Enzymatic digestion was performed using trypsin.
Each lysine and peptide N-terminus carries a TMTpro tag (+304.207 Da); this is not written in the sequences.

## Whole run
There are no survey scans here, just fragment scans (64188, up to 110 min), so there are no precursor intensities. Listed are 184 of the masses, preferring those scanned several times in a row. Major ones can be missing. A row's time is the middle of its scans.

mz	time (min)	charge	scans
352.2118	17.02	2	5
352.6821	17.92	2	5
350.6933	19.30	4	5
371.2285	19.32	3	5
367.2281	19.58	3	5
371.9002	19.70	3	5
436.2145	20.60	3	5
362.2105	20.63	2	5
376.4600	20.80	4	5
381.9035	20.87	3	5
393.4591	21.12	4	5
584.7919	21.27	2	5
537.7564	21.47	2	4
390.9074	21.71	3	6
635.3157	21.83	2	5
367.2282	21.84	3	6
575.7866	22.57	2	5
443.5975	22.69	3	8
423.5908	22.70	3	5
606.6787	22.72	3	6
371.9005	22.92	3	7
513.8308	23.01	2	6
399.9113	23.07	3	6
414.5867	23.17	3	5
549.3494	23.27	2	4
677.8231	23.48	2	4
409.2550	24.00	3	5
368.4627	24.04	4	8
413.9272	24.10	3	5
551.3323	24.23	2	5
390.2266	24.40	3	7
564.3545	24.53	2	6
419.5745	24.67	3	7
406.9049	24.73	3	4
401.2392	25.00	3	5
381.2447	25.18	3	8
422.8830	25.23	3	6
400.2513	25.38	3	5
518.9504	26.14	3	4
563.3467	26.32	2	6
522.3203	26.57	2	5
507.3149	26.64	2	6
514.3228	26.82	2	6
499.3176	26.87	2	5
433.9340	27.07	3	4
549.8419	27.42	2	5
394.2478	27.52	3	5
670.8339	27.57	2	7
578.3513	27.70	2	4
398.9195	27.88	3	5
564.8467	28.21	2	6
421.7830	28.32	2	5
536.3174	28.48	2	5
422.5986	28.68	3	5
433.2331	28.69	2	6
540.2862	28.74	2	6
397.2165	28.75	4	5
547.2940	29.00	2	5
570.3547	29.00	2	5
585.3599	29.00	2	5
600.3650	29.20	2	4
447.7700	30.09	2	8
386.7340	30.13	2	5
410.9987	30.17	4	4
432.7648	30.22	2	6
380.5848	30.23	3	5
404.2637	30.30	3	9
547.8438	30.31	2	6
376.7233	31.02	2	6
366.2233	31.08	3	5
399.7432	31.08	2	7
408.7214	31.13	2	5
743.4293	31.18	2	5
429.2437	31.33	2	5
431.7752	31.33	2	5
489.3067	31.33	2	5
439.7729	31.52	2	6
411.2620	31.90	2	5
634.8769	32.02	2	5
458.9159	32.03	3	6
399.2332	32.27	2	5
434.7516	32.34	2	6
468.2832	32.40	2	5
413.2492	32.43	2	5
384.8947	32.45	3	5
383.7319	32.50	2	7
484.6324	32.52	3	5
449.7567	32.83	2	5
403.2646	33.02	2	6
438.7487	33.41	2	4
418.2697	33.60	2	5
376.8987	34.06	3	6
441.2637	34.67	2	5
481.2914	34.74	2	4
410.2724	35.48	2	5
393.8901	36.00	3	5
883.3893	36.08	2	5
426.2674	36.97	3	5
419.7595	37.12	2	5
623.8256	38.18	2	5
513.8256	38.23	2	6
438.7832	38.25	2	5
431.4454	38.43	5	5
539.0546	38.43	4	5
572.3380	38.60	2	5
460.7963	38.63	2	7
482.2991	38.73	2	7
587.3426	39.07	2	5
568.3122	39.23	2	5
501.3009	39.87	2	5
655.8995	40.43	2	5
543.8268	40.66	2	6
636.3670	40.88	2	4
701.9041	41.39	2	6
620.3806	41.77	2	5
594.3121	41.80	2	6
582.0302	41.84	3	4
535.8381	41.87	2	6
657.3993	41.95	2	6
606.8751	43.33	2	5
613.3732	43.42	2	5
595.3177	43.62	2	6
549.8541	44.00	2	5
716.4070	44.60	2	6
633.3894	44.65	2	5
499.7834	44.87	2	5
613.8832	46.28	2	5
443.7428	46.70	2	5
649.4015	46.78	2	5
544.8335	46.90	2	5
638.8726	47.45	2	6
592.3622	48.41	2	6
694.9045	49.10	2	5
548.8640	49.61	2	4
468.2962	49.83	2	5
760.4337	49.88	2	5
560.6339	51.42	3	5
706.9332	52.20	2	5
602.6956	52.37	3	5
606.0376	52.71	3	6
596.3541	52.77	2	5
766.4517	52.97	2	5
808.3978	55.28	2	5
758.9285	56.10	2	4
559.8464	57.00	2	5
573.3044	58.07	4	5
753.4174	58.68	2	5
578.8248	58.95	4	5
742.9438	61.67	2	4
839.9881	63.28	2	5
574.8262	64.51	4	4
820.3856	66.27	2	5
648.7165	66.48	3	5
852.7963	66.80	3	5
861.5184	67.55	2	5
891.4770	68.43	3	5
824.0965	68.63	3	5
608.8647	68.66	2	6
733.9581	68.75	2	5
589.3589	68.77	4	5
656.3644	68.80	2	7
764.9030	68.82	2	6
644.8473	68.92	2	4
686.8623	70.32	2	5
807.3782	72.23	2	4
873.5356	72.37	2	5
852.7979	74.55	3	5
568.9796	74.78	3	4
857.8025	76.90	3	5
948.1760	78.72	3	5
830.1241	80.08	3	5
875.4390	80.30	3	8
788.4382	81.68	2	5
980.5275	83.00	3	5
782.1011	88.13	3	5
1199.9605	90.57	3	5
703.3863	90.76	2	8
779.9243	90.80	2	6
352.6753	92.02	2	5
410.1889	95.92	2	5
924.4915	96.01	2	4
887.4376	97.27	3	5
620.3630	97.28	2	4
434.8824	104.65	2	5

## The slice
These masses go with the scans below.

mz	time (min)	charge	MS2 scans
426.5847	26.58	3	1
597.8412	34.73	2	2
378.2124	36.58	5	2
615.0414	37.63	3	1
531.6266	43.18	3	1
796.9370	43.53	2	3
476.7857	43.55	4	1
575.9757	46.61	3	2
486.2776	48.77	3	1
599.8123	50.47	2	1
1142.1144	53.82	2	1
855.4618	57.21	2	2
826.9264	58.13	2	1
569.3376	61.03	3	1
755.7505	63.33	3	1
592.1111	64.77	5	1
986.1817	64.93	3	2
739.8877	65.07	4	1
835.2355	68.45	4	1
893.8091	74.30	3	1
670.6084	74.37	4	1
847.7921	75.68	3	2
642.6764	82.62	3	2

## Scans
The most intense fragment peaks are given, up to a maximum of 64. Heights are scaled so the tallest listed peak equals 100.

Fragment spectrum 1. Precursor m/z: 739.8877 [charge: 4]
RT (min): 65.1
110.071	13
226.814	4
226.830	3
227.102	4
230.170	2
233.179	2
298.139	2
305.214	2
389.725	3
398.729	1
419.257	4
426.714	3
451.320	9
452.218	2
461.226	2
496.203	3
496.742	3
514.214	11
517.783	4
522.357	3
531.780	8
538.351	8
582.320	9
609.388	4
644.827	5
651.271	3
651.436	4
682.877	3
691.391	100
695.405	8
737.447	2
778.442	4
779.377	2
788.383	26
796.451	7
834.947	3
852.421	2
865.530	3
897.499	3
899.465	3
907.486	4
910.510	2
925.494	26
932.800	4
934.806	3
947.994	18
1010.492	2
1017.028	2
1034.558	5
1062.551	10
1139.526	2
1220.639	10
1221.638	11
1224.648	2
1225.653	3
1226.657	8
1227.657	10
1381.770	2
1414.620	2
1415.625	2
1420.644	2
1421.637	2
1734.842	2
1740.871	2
Leading candidate: NYLTEHPEATDPRDYLQSAK
Est. probability: 0.99
Lower-ranked matches: none
Annotated peaks:
110.071  Imm-H
227.102  internal PE
298.139  internal PEA
305.214  intact tag
419.257  b1
451.320  y1
514.214  internal PEATD
522.357  y2
531.780  b6^2+
582.320  b2
609.388  y3
644.827  b8^2+
682.877  y9-NH3^2+
691.391  y9^2+
695.405  b3
737.447  y4
778.442  b4-H2O
779.377  b11-H2O^2+
788.383  b11^2+
796.451  b4
834.947  y12^2+
897.499  a5
899.465  y13^2+
907.486  b5-H2O
925.494  b5
947.994  y14^2+
1034.558  a6
1062.551  b6
1381.770  y9
Probably co-isolated: GQM(ox)NTSAETIDVLSK (3+, m/z 740.07): y2 538.351, y3 651.436, b5 852.421, y5 865.530, b7 1010.492, b8 1139.526

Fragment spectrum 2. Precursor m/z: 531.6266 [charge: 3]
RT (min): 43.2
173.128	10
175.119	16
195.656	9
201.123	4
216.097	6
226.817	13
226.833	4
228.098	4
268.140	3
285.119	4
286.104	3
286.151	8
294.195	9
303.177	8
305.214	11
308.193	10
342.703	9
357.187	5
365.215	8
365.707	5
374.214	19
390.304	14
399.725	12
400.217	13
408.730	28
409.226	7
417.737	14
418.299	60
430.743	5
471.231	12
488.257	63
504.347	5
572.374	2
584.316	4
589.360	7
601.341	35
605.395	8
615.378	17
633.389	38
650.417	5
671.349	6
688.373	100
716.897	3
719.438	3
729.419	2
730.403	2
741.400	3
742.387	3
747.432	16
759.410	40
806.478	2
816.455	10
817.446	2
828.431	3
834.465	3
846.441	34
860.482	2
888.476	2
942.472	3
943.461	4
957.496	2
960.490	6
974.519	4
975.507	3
Leading candidate: INTNSASLNAQR
Est. probability: 0.99
Lower-ranked matches: none
Annotated peaks:
173.128  internal SL-CO
175.119  y1
201.123  internal SL
216.097  internal NT
286.151  y2-NH3
303.177  y2
305.214  intact tag
357.187  y3-NH3
374.214  y3
390.304  a1
418.299  b1
471.231  y4-NH3
488.257  y4
504.347  a2
584.316  y5-NH3
601.341  y5
605.395  a3
615.378  b3-H2O
633.389  b3
671.349  y6-NH3
688.373  y6
719.438  a4
729.419  b4-H2O
730.403  b4-NH3
741.400  y7-H2O
742.387  y7-NH3
747.432  b4
759.410  y7
816.455  b5-H2O
828.431  y8-H2O
834.465  b5
846.441  y8
888.476  b6-NH3
942.472  y9-H2O
943.461  y9-NH3
960.490  y9
974.519  b7-H2O
975.507  b7-NH3

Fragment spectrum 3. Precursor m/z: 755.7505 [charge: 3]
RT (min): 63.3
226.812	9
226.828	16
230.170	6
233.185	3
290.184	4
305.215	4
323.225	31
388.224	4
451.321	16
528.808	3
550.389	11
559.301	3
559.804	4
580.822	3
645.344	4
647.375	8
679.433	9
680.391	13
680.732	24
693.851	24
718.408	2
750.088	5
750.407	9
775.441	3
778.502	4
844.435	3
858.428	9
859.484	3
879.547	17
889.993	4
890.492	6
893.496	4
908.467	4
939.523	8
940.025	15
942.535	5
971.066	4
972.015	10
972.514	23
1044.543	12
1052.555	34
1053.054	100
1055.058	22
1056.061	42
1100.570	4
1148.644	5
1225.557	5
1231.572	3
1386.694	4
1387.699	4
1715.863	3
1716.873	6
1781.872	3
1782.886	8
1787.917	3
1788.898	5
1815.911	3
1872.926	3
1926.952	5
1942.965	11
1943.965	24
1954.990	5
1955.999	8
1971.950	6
Leading candidate: unidentified

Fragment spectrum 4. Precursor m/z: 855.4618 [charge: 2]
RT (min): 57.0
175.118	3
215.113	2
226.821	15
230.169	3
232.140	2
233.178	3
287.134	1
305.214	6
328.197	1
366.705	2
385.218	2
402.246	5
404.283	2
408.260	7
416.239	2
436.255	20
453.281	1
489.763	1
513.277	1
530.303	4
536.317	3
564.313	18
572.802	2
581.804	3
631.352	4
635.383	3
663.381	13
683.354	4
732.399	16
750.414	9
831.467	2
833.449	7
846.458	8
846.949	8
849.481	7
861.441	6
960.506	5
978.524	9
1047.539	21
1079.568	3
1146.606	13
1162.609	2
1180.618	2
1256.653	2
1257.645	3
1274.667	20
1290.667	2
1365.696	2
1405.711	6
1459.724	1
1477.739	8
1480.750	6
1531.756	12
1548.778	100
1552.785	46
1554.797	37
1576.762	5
Leading candidate: MQVSVETTQGLGR
Est. probability: 0.99
Lower-ranked matches: none
Annotated peaks:
175.118  y1
215.113  y2-NH3
232.140  y2
287.134  internal TQG
305.214  intact tag
328.197  y3-NH3
366.705  y7^2+
385.218  y4-NH3
402.246  y4
408.260  a1
436.255  b1
513.277  y5-NH3
530.303  y5
536.317  a2
564.313  b2
631.352  y6
635.383  a3
663.381  b3
732.399  y7
750.414  b4
831.467  b5-H2O
846.458  precursor-H2O^2+
846.949  precursor-NH3^2+
849.481  b5
861.441  y8
960.506  y9
978.524  b6
1047.539  y10
1079.568  b7
1146.606  y11
1162.609  b8-H2O
1180.618  b8
1256.653  y12-H2O
1257.645  y12-NH3
1274.667  y12
1290.667  b9-H2O
1365.696  b10

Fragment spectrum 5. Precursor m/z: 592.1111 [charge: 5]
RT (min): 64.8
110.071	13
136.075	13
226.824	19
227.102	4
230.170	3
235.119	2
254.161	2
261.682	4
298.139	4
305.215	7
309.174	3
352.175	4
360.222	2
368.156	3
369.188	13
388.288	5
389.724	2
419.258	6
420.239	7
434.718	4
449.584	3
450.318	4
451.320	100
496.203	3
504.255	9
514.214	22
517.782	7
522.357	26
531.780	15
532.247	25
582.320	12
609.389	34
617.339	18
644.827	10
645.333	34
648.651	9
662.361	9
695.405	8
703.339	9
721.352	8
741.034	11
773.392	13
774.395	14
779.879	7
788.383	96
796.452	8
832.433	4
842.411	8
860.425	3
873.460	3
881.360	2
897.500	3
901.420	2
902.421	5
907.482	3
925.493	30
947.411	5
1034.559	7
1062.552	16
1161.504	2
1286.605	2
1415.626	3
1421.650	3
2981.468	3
Same neutral mass as scan 1, in a different charge state and at about the same time. Shared peaks include scan 1's b5, b6, b6^2+, b8^2+, b11^2+, y1, y2 and y3.
Leading candidate: NYLTEHPEATDPRDYLQSAK
Est. probability: 0.99
Lower-ranked matches: none
Annotated peaks:
110.071  Imm-H
136.075  Imm-Y
227.102  internal PE
235.119  internal HP
254.161  internal PR
261.682  y2^2+
298.139  internal PEA
305.215  intact tag
360.222  y4-H2O^2+
368.156  internal TEH
369.188  internal DPR
419.258  b1
451.320  y1
514.214  internal PEATD
522.357  y2
531.780  b6^2+
532.247  internal PRDY
582.320  b2
609.389  y3
644.827  b8^2+
645.333  internal PRDYL
648.651  b14^3+
695.405  b3
773.392  internal PRDYLQ
788.383  b11^2+
796.452  b4
897.500  a5
907.482  b5-H2O
925.493  b5
1034.559  a6
1062.552  b6

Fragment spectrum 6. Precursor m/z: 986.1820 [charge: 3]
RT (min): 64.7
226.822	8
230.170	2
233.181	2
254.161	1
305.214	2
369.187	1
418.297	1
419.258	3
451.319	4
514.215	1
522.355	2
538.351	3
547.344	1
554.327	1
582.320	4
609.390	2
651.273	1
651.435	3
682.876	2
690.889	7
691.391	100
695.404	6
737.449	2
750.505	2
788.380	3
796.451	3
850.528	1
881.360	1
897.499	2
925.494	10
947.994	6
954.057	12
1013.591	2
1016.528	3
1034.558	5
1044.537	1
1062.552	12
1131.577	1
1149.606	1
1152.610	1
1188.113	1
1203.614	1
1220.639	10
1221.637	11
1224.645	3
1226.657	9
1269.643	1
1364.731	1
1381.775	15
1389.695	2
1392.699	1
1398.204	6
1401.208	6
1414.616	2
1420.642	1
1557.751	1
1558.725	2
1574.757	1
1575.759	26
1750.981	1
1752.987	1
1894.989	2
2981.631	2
Same neutral mass as scan 1, in a different charge state and at about the same time. The peaks in common include that scan's b11^2+, y1, y2, y3, y4, y9, y9^2+ and y14^2+.
Leading candidate: NYLTEHPEATDPRDYLQSAK
Est. probability: 0.99
Lower-ranked matches: none
Annotated peaks:
254.161  internal PR
305.214  intact tag
369.187  internal DPR
419.258  b1
451.319  y1
514.215  internal PEATD
522.355  y2
554.327  a2
582.320  b2
609.390  y3
682.876  y9-NH3^2+
691.391  y9^2+
695.404  b3
737.449  y4
788.380  b11^2+
796.451  b4
850.528  y5
897.499  a5
925.494  b5
947.994  y14^2+
1013.591  y6
1016.528  y15^2+
1034.558  a6
1044.537  b6-H2O
1062.552  b6
1131.577  y17^2+
1188.113  y18^2+
1269.643  y19^2+
1381.775  y9
1557.751  b11-H2O
1558.725  b11-NH3
1575.759  b11
1894.989  y14

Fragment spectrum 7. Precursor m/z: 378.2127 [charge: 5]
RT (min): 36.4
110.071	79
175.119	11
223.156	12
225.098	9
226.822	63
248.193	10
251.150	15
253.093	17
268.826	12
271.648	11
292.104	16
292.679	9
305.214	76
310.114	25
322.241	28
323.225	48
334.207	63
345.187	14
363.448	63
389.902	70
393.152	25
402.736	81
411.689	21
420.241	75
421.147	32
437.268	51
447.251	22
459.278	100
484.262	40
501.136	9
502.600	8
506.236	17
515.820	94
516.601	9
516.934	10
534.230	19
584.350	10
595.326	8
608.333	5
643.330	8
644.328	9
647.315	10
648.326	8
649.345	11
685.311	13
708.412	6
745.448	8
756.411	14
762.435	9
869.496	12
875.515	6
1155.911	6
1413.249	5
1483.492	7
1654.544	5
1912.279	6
Leading candidate: none found

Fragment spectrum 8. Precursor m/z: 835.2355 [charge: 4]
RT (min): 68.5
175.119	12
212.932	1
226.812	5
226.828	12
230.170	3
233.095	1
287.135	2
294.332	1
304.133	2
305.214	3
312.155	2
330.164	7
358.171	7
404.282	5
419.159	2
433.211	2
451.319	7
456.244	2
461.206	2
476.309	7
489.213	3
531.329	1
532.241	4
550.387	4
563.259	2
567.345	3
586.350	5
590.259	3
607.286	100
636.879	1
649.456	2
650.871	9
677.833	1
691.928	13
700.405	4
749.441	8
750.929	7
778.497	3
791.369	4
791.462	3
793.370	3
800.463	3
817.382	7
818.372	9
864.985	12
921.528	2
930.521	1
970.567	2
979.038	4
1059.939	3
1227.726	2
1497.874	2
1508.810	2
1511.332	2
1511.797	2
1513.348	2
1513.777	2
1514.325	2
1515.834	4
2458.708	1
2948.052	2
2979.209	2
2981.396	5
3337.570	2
Leading candidate: VKDGYEVTVEINGKDEVVK
Est. probability: 0.98
Lower-ranked matches: none
Annotated peaks:
305.214  intact tag
312.155  internal EVT-H2O
330.164  internal EVT
404.282  b1
451.319  y1
456.244  internal VEIN
476.309  b3^2+
550.387  y2
586.350  b5^2+
649.456  y3
650.871  b6^2+
691.928  y7^2+
700.405  b7^2+
750.929  b8^2+
778.497  y4
791.462  b9-H2O^2+
800.463  b9^2+
864.985  b10^2+
921.528  b11^2+

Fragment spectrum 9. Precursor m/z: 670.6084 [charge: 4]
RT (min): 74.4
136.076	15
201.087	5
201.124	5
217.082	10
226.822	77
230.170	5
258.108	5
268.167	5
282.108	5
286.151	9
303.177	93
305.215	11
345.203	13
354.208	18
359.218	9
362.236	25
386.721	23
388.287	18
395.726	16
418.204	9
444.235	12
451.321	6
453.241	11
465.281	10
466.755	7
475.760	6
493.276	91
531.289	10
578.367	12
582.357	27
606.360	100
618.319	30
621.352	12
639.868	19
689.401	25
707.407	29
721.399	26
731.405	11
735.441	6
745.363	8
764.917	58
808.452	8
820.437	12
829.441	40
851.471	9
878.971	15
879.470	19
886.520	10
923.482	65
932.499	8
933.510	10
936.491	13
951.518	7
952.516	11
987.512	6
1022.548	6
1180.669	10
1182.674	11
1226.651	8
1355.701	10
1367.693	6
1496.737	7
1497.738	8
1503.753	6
Leading candidate: GMLTTDVESYDKLSLDQR
Est. probability: 0.99
Lower-ranked matches: none
Annotated peaks:
136.076  Imm-Y
201.124  internal LS
217.082  internal TD
286.151  y2-NH3
303.177  y2
305.215  intact tag
362.236  b1
418.204  y3
465.281  a2
493.276  b2
531.289  y4
578.367  a3
582.357  y7^2+
606.360  b3
618.319  y5
639.868  y8^2+
689.401  b4-H2O
707.407  b4
721.399  y9^2+
731.405  y6
764.917  y10^2+
808.452  b5
820.437  y11-H2O^2+
829.441  y11^2+
878.971  y12^2+
879.470  y12^2+ isotope
923.482  b6
936.491  y13^2+
1022.548  b7

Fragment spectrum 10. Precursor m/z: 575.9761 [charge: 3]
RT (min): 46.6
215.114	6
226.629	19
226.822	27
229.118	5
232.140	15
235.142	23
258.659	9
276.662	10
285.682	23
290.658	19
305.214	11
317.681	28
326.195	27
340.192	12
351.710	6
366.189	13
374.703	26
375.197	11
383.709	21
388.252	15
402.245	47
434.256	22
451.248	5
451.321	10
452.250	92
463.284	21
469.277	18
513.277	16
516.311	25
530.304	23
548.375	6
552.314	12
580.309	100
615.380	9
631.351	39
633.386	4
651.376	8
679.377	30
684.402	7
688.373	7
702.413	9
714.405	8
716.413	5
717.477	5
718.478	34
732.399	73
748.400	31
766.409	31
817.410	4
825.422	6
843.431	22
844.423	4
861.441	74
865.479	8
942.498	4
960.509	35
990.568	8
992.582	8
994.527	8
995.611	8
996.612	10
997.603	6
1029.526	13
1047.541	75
Compared with scan 4, this peptide measures about 16.00 Da heavier. Recurring here: scan 4's y2, y4, y5, y6, y7, y8, y9 and y10. Shifted by that mass: that scan's b1 to 452.250, b2 to 580.309, b3 to 679.377, b4 to 766.409, b5 to 865.479.
Leading candidate: M(ox)QVSVETTQGLGR
Est. probability: 0.99
Lower-ranked matches: none
Annotated peaks:
215.114  y2-NH3
229.118  internal VE
232.140  y2
305.214  intact tag
402.245  y4
452.250  b1
513.277  y5-NH3
516.311  b2-CH4SO
530.304  y5
552.314  a2
580.309  b2
615.380  b3-CH4SO
631.351  y6
651.376  a3
679.377  b3
702.413  b4-CH4SO
732.399  y7
748.400  b4-H2O
766.409  b4
843.431  y8-H2O
861.441  y8
865.479  b5
942.498  y9-H2O
960.509  y9
994.527  b6
1029.526  y10-H2O
1047.541  y10

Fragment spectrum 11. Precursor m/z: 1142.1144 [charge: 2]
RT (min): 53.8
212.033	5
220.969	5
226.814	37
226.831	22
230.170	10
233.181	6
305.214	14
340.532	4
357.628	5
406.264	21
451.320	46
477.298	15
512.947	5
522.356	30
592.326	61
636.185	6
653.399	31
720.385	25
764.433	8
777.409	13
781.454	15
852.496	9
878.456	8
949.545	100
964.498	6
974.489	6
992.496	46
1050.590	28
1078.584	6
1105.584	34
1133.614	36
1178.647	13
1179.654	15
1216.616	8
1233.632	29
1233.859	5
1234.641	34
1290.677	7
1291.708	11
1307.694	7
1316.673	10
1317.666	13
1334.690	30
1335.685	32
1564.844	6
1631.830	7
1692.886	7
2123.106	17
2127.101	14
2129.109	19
Leading candidate: TADQGTNIQTPAQMAK
Est. probability: 0.99
Lower-ranked matches: none
Annotated peaks:
305.214  intact tag
406.264  b1
451.320  y1
477.298  b2
522.356  y2
592.326  b3
653.399  y3
720.385  b4
764.433  y4-NH3
777.409  b5
781.454  y4
852.496  y5
878.456  b6
949.545  y6
964.498  a7
974.489  b7-H2O
992.496  b7
1050.590  y7
1105.584  b8
1133.614  precursor-NH3^2+
1178.647  y8
1179.654  y8 isotope
1216.616  b9-NH3
1233.632  b9
1234.641  b9 isotope
1316.673  b10-H2O
1317.666  b10-NH3
1334.690  b10
1335.685  b10 isotope

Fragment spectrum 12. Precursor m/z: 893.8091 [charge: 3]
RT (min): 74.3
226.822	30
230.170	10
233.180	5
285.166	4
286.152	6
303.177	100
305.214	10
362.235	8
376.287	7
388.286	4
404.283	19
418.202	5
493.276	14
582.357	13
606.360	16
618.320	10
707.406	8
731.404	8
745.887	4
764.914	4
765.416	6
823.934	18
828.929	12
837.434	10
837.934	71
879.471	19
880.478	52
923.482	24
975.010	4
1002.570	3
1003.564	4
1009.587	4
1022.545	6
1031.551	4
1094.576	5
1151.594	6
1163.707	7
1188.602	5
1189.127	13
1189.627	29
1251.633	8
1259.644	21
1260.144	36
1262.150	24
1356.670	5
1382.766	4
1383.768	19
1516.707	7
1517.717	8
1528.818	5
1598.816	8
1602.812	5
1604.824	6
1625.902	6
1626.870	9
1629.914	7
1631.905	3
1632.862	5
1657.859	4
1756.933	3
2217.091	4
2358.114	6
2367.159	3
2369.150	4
Same neutral mass as scan 9, in a different charge state and at about the same time. The peaks in common include that scan's b6, b7, y2, y3, y5, y6, y7^2+ and y10^2+.
Leading candidate: GMLTTDVESYDKLSLDQR
Est. probability: 0.99
Lower-ranked matches: none
Annotated peaks:
285.166  y2-H2O
286.152  y2-NH3
303.177  y2
305.214  intact tag
362.235  b1
418.202  y3
493.276  b2
582.357  y7^2+
606.360  b3
618.320  y5
707.406  b4
731.404  y6
764.914  y10^2+
765.416  y10^2+ isotope
923.482  b6
975.010  b12^2+
1022.545  b7
1031.551  b13^2+
1151.594  b8
1163.707  y7
1189.127  b16^2+
1189.627  b16^2+ isotope
1516.707  b11
1517.717  b11 isotope
1528.818  y10
1657.859  y11
1756.933  y12

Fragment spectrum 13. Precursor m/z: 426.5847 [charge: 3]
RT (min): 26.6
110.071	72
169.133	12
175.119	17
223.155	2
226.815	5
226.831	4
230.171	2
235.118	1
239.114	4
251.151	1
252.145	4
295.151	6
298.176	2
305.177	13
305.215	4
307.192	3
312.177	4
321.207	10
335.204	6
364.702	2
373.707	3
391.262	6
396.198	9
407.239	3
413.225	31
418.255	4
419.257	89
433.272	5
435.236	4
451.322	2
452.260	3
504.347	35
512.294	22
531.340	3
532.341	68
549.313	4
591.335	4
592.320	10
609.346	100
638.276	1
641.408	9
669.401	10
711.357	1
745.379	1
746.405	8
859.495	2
Leading candidate: NIHPVTHR
Est. probability: 0.99
Lower-ranked matches: none
Annotated peaks:
110.071  Imm-H
175.119  y1
223.155  internal IH-CO
235.118  internal HP
239.114  internal TH
251.151  internal IH
295.151  y2-NH3
298.176  internal PVT
305.177  y5^2+
305.215  intact tag
312.177  y2
335.204  b3^2+
364.702  y6-H2O^2+
373.707  y6^2+
391.262  a1
396.198  y3-NH3
413.225  y3
419.257  b1
435.236  internal HPVT
504.347  a2
512.294  y4
532.341  b2
591.335  y5-H2O
592.320  y5-NH3
609.346  y5
641.408  a3
669.401  b3
746.405  y6
859.495  y7

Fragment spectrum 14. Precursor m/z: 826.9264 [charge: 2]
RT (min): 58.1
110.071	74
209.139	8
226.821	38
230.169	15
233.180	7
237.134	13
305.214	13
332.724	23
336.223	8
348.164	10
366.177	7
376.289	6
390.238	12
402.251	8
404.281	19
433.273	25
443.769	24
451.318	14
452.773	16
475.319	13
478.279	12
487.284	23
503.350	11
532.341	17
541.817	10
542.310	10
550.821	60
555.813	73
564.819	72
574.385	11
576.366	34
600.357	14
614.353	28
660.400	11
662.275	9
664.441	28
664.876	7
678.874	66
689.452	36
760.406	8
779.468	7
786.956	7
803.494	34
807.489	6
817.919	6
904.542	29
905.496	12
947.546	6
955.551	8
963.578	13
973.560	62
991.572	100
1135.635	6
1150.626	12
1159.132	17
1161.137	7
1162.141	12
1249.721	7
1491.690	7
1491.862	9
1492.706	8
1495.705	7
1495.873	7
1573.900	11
Leading candidate: GITINTSHVEYD
Est. probability: 0.99
Lower-ranked matches: none
Annotated peaks:
110.071  Imm-H
209.139  internal HV-CO
237.134  internal HV
305.214  intact tag
348.164  internal HVE-H2O
366.177  internal HVE
475.319  b2
555.813  b8-H2O^2+
564.819  b8^2+
576.366  b3
614.353  b9^2+
662.275  y5
678.874  b10^2+
689.452  b4
760.406  b11^2+
803.494  b5
817.919  precursor-H2O^2+
904.542  b6
963.578  a7
973.560  b7-H2O
991.572  b7

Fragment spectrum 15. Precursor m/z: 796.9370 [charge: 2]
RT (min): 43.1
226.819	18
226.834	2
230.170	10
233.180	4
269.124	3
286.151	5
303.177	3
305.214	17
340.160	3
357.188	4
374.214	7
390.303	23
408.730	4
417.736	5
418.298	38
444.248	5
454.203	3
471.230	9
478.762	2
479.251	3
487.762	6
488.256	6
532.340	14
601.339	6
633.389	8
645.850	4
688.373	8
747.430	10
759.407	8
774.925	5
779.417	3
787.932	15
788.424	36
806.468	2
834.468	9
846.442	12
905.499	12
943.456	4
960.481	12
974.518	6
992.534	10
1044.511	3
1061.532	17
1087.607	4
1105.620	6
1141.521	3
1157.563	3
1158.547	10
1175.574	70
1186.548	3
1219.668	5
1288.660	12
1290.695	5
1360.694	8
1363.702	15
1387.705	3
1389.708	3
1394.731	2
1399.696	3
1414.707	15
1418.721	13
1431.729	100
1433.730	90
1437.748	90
The same neutral mass as scan 2, in a different charge state and at about the same time. Recurring here: that scan's y2, y3, y4, y5, y6, y7, y8 and y9.
Leading candidate: INTNSASLNAQR
Est. probability: 0.99
Lower-ranked matches: none
Annotated peaks:
286.151  y2-NH3
303.177  y2
305.214  intact tag
357.188  y3-NH3
374.214  y3
390.303  a1
418.298  b1
471.230  y4-NH3
488.256  y4
532.340  b2
601.339  y5
633.389  b3
688.373  y6
747.430  b4
759.407  y7
787.932  precursor-H2O^2+
788.424  precursor-NH3^2+
806.468  a5
834.468  b5
846.442  y8
905.499  b6
943.456  y9-NH3
960.481  y9
974.518  b7-H2O
992.534  b7
1044.511  y10-NH3
1061.532  y10
1087.607  b8-H2O
1105.620  b8
1157.563  y11-H2O
1158.547  y11-NH3
1175.574  y11
1219.668  b9
1290.695  b10

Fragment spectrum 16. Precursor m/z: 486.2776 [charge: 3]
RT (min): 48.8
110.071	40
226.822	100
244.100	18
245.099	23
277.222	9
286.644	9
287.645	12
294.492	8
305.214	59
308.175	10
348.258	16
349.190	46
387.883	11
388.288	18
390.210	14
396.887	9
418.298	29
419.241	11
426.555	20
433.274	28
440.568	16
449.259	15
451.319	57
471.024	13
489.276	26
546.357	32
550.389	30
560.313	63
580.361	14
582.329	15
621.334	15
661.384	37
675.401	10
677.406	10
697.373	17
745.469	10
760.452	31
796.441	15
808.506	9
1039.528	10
Leading candidate: LENVHAVTNR
Est. probability: 0.99
Lower-ranked matches: none
Annotated peaks:
110.071  Imm-H
305.214  intact tag
349.190  y6^2+
390.210  y3
418.298  b1
449.259  b5^2+
489.276  y4
560.313  y5
661.384  b3
697.373  y6
760.452  b4
796.441  y7
1039.528  y9

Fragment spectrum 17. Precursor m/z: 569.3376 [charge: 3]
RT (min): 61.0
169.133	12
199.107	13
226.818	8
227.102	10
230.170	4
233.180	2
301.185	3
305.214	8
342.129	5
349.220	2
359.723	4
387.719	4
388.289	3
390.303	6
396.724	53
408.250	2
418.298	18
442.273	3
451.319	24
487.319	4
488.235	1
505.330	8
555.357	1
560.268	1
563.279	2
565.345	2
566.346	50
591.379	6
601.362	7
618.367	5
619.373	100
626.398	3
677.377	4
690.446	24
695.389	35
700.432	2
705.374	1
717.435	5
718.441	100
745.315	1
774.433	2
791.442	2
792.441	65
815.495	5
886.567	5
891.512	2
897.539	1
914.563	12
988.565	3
Leading candidate: ISNVPVPEDK
Est. probability: 0.99
Lower-ranked matches: none
Annotated peaks:
199.107  internal PE-CO
227.102  internal PE
305.214  intact tag
342.129  internal PED
387.719  y4-H2O^2+
390.303  a1
396.724  y4^2+
418.298  b1
451.319  y1
487.319  b2-H2O
505.330  b2
566.346  y2
591.379  a3
601.362  b3-H2O
619.373  b3
677.377  y3-H2O
690.446  a4
695.389  y3
700.432  b4-H2O
718.441  b4
774.433  y4-H2O
792.441  y4
815.495  b5
886.567  a6
891.512  y5
897.539  b6-NH3
914.563  b6
988.565  y6

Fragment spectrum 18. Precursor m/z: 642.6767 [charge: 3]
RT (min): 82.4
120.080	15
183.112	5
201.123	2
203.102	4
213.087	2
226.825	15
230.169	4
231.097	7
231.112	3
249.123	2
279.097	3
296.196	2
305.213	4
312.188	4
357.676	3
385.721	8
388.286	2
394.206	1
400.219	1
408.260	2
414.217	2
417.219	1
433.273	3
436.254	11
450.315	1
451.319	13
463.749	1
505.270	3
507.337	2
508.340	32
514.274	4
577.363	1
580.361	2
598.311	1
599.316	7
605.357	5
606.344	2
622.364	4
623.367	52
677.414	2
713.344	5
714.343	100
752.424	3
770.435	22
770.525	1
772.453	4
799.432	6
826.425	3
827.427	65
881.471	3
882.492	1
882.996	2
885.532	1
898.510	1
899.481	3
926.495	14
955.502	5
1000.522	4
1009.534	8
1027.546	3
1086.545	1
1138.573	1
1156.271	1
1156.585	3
Leading candidate: MYDIVTEFN(deam)GK
Est. probability: 0.99
Lower-ranked matches: none
Annotated peaks:
120.080  Imm-F
183.112  internal VT-H2O
201.123  internal VT
203.102  internal TE-CO
213.087  internal TE-H2O
231.097  internal TE
279.097  internal YD
305.213  intact tag
312.188  y3^2+
385.721  y4^2+
408.260  a1
436.254  b1
451.319  y1
508.340  y2
599.316  b2
605.357  y3-H2O
606.344  y3-NH3
623.367  y3
714.343  b3
752.424  y4-H2O
770.435  y4
799.432  a4
827.427  b4
881.471  y5-H2O
899.481  y5
926.495  b5
1000.522  y6
1009.534  b6-H2O
1027.546  b6
1138.573  b7-H2O
1156.585  b7

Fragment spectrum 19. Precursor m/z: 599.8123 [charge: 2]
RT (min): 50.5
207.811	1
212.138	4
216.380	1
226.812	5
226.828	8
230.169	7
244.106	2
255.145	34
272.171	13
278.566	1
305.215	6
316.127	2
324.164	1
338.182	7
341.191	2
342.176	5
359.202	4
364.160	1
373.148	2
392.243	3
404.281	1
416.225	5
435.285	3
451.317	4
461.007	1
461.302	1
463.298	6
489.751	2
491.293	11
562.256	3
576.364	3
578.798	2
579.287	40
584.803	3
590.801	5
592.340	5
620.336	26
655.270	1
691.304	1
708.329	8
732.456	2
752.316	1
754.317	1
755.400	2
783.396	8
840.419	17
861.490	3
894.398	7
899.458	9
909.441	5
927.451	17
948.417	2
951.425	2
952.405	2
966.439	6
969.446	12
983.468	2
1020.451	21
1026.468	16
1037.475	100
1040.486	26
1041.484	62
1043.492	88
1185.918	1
Leading candidate: WEYGSPR
Est. probability: 0.99
Lower-ranked matches: none
Annotated peaks:
255.145  y2-NH3
272.171  y2
305.215  intact tag
341.191  y3-H2O
342.176  y3-NH3
359.202  y3
416.225  y4
463.298  a1
491.293  b1
562.256  y5-NH3
579.287  y5
590.801  precursor-H2O^2+
592.340  a2
620.336  b2
691.304  y6-NH3
708.329  y6
755.400  a3
783.396  b3
840.419  b4
899.458  a5
909.441  b5-H2O
927.451  b5

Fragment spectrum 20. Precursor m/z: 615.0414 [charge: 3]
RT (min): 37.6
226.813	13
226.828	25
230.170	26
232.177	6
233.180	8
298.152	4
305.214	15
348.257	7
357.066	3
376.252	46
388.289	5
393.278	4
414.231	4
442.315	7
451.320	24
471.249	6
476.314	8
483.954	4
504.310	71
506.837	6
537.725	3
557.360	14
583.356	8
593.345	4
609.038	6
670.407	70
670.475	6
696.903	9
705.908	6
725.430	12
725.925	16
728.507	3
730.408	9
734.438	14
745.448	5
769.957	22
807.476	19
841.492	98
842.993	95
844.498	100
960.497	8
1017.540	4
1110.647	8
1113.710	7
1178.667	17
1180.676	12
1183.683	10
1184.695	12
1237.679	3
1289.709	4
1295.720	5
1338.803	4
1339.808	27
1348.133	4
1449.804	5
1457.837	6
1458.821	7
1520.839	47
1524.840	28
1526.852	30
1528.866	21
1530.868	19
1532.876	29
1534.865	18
Leading candidate: AQPETEKK
Est. probability: 0.99
Lower-ranked matches: none
Annotated peaks:
305.214  intact tag
348.257  a1
376.252  b1
442.315  y2^2+
451.320  y1
476.314  a2
504.310  b2
506.837  y3^2+
557.360  y4^2+
583.356  b3-H2O
609.038  precursor-H2O^3+
670.407  y6^2+
696.903  b7^2+
725.430  y7-H2O^2+
725.925  y7-NH3^2+
730.408  b4
734.438  y7^2+
960.497  b6
1113.710  y4
1339.808  y6

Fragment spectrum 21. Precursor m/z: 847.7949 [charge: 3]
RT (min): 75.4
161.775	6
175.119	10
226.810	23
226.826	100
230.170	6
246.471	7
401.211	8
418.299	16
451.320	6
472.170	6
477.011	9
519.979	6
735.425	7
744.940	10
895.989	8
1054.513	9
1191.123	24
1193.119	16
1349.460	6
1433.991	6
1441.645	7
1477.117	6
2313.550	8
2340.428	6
Leading candidate: none found

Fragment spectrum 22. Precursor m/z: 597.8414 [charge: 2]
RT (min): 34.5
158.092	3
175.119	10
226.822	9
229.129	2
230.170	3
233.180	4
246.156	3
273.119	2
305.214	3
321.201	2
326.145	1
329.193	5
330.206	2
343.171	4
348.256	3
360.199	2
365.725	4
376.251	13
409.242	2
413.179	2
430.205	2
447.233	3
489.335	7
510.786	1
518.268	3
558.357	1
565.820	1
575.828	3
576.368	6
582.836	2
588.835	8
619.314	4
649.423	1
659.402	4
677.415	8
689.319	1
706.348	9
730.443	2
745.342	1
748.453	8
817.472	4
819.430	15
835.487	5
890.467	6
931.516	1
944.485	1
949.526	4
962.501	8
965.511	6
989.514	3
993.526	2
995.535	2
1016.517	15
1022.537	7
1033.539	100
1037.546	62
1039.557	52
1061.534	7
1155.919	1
Leading candidate: ALSTASNAR
Est. probability: 0.99
Lower-ranked matches: none
Annotated peaks:
158.092  y1-NH3
175.119  y1
229.129  y2-NH3
246.156  y2
273.119  internal ASN
305.214  intact tag
343.171  y3-NH3
348.256  a1
360.199  y3
376.251  b1
430.205  y4-NH3
447.233  y4
489.335  b2
518.268  y5
558.357  b3-H2O
576.368  b3
588.835  precursor-H2O^2+
619.314  y6
649.423  a4
659.402  b4-H2O
677.415  b4
689.319  y7-NH3
706.348  y7
730.443  b5-H2O
748.453  b5
817.472  b6-H2O
819.430  y8
835.487  b6
931.516  b7-H2O
949.526  b7

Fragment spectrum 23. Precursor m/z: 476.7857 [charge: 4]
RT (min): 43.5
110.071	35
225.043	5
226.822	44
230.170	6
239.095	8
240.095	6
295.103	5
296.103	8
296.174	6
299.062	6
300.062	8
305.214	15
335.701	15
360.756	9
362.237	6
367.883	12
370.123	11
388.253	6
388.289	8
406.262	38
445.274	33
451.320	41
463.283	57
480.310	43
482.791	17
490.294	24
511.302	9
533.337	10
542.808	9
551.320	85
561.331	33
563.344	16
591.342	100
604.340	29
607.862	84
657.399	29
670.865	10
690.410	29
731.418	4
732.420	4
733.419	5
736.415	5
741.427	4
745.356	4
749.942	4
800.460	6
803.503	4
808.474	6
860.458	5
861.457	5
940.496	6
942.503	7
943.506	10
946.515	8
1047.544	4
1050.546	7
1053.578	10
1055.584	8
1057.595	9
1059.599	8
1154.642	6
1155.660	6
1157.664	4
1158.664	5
Leading candidate: TGQVLHRDELK
Est. probability: 0.99
Lower-ranked matches: none
Annotated peaks:
110.071  Imm-H
305.214  intact tag
367.883  y6^3+
406.262  b1
445.274  b2-H2O
451.320  y1
463.283  b2
482.791  y5^2+
542.808  y6-NH3^2+
551.320  y6^2+
563.344  a3
591.342  b3
607.862  y7^2+
657.399  y8^2+
670.865  b9^2+
690.410  b4
741.427  y10-NH3^2+
749.942  y10^2+
808.474  y4

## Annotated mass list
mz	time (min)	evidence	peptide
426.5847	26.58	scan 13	NIHPVTHR
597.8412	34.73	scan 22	ALSTASNAR
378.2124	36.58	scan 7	unknown
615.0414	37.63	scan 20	AQPETEKK
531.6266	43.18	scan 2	INTNSASLNAQR
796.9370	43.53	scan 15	INTNSASLNAQR
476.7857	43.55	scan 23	TGQVLHRDELK
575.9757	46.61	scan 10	M(ox)QVSVETTQGLGR
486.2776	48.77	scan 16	LENVHAVTNR
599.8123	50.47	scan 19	WEYGSPR
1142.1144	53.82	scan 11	TADQGTNIQTPAQMAK
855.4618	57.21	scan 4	MQVSVETTQGLGR
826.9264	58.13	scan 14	GITINTSHVEYD
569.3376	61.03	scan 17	ISNVPVPEDK
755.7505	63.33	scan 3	unknown
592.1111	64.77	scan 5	NYLTEHPEATDPRDYLQSAK
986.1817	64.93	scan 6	NYLTEHPEATDPRDYLQSAK
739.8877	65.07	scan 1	NYLTEHPEATDPRDYLQSAK
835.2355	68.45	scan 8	VKDGYEVTVEINGKDEVVK
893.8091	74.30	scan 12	GMLTTDVESYDKLSLDQR
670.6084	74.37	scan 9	GMLTTDVESYDKLSLDQR
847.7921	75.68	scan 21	unknown
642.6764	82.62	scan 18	MYDIVTEFN(deam)GK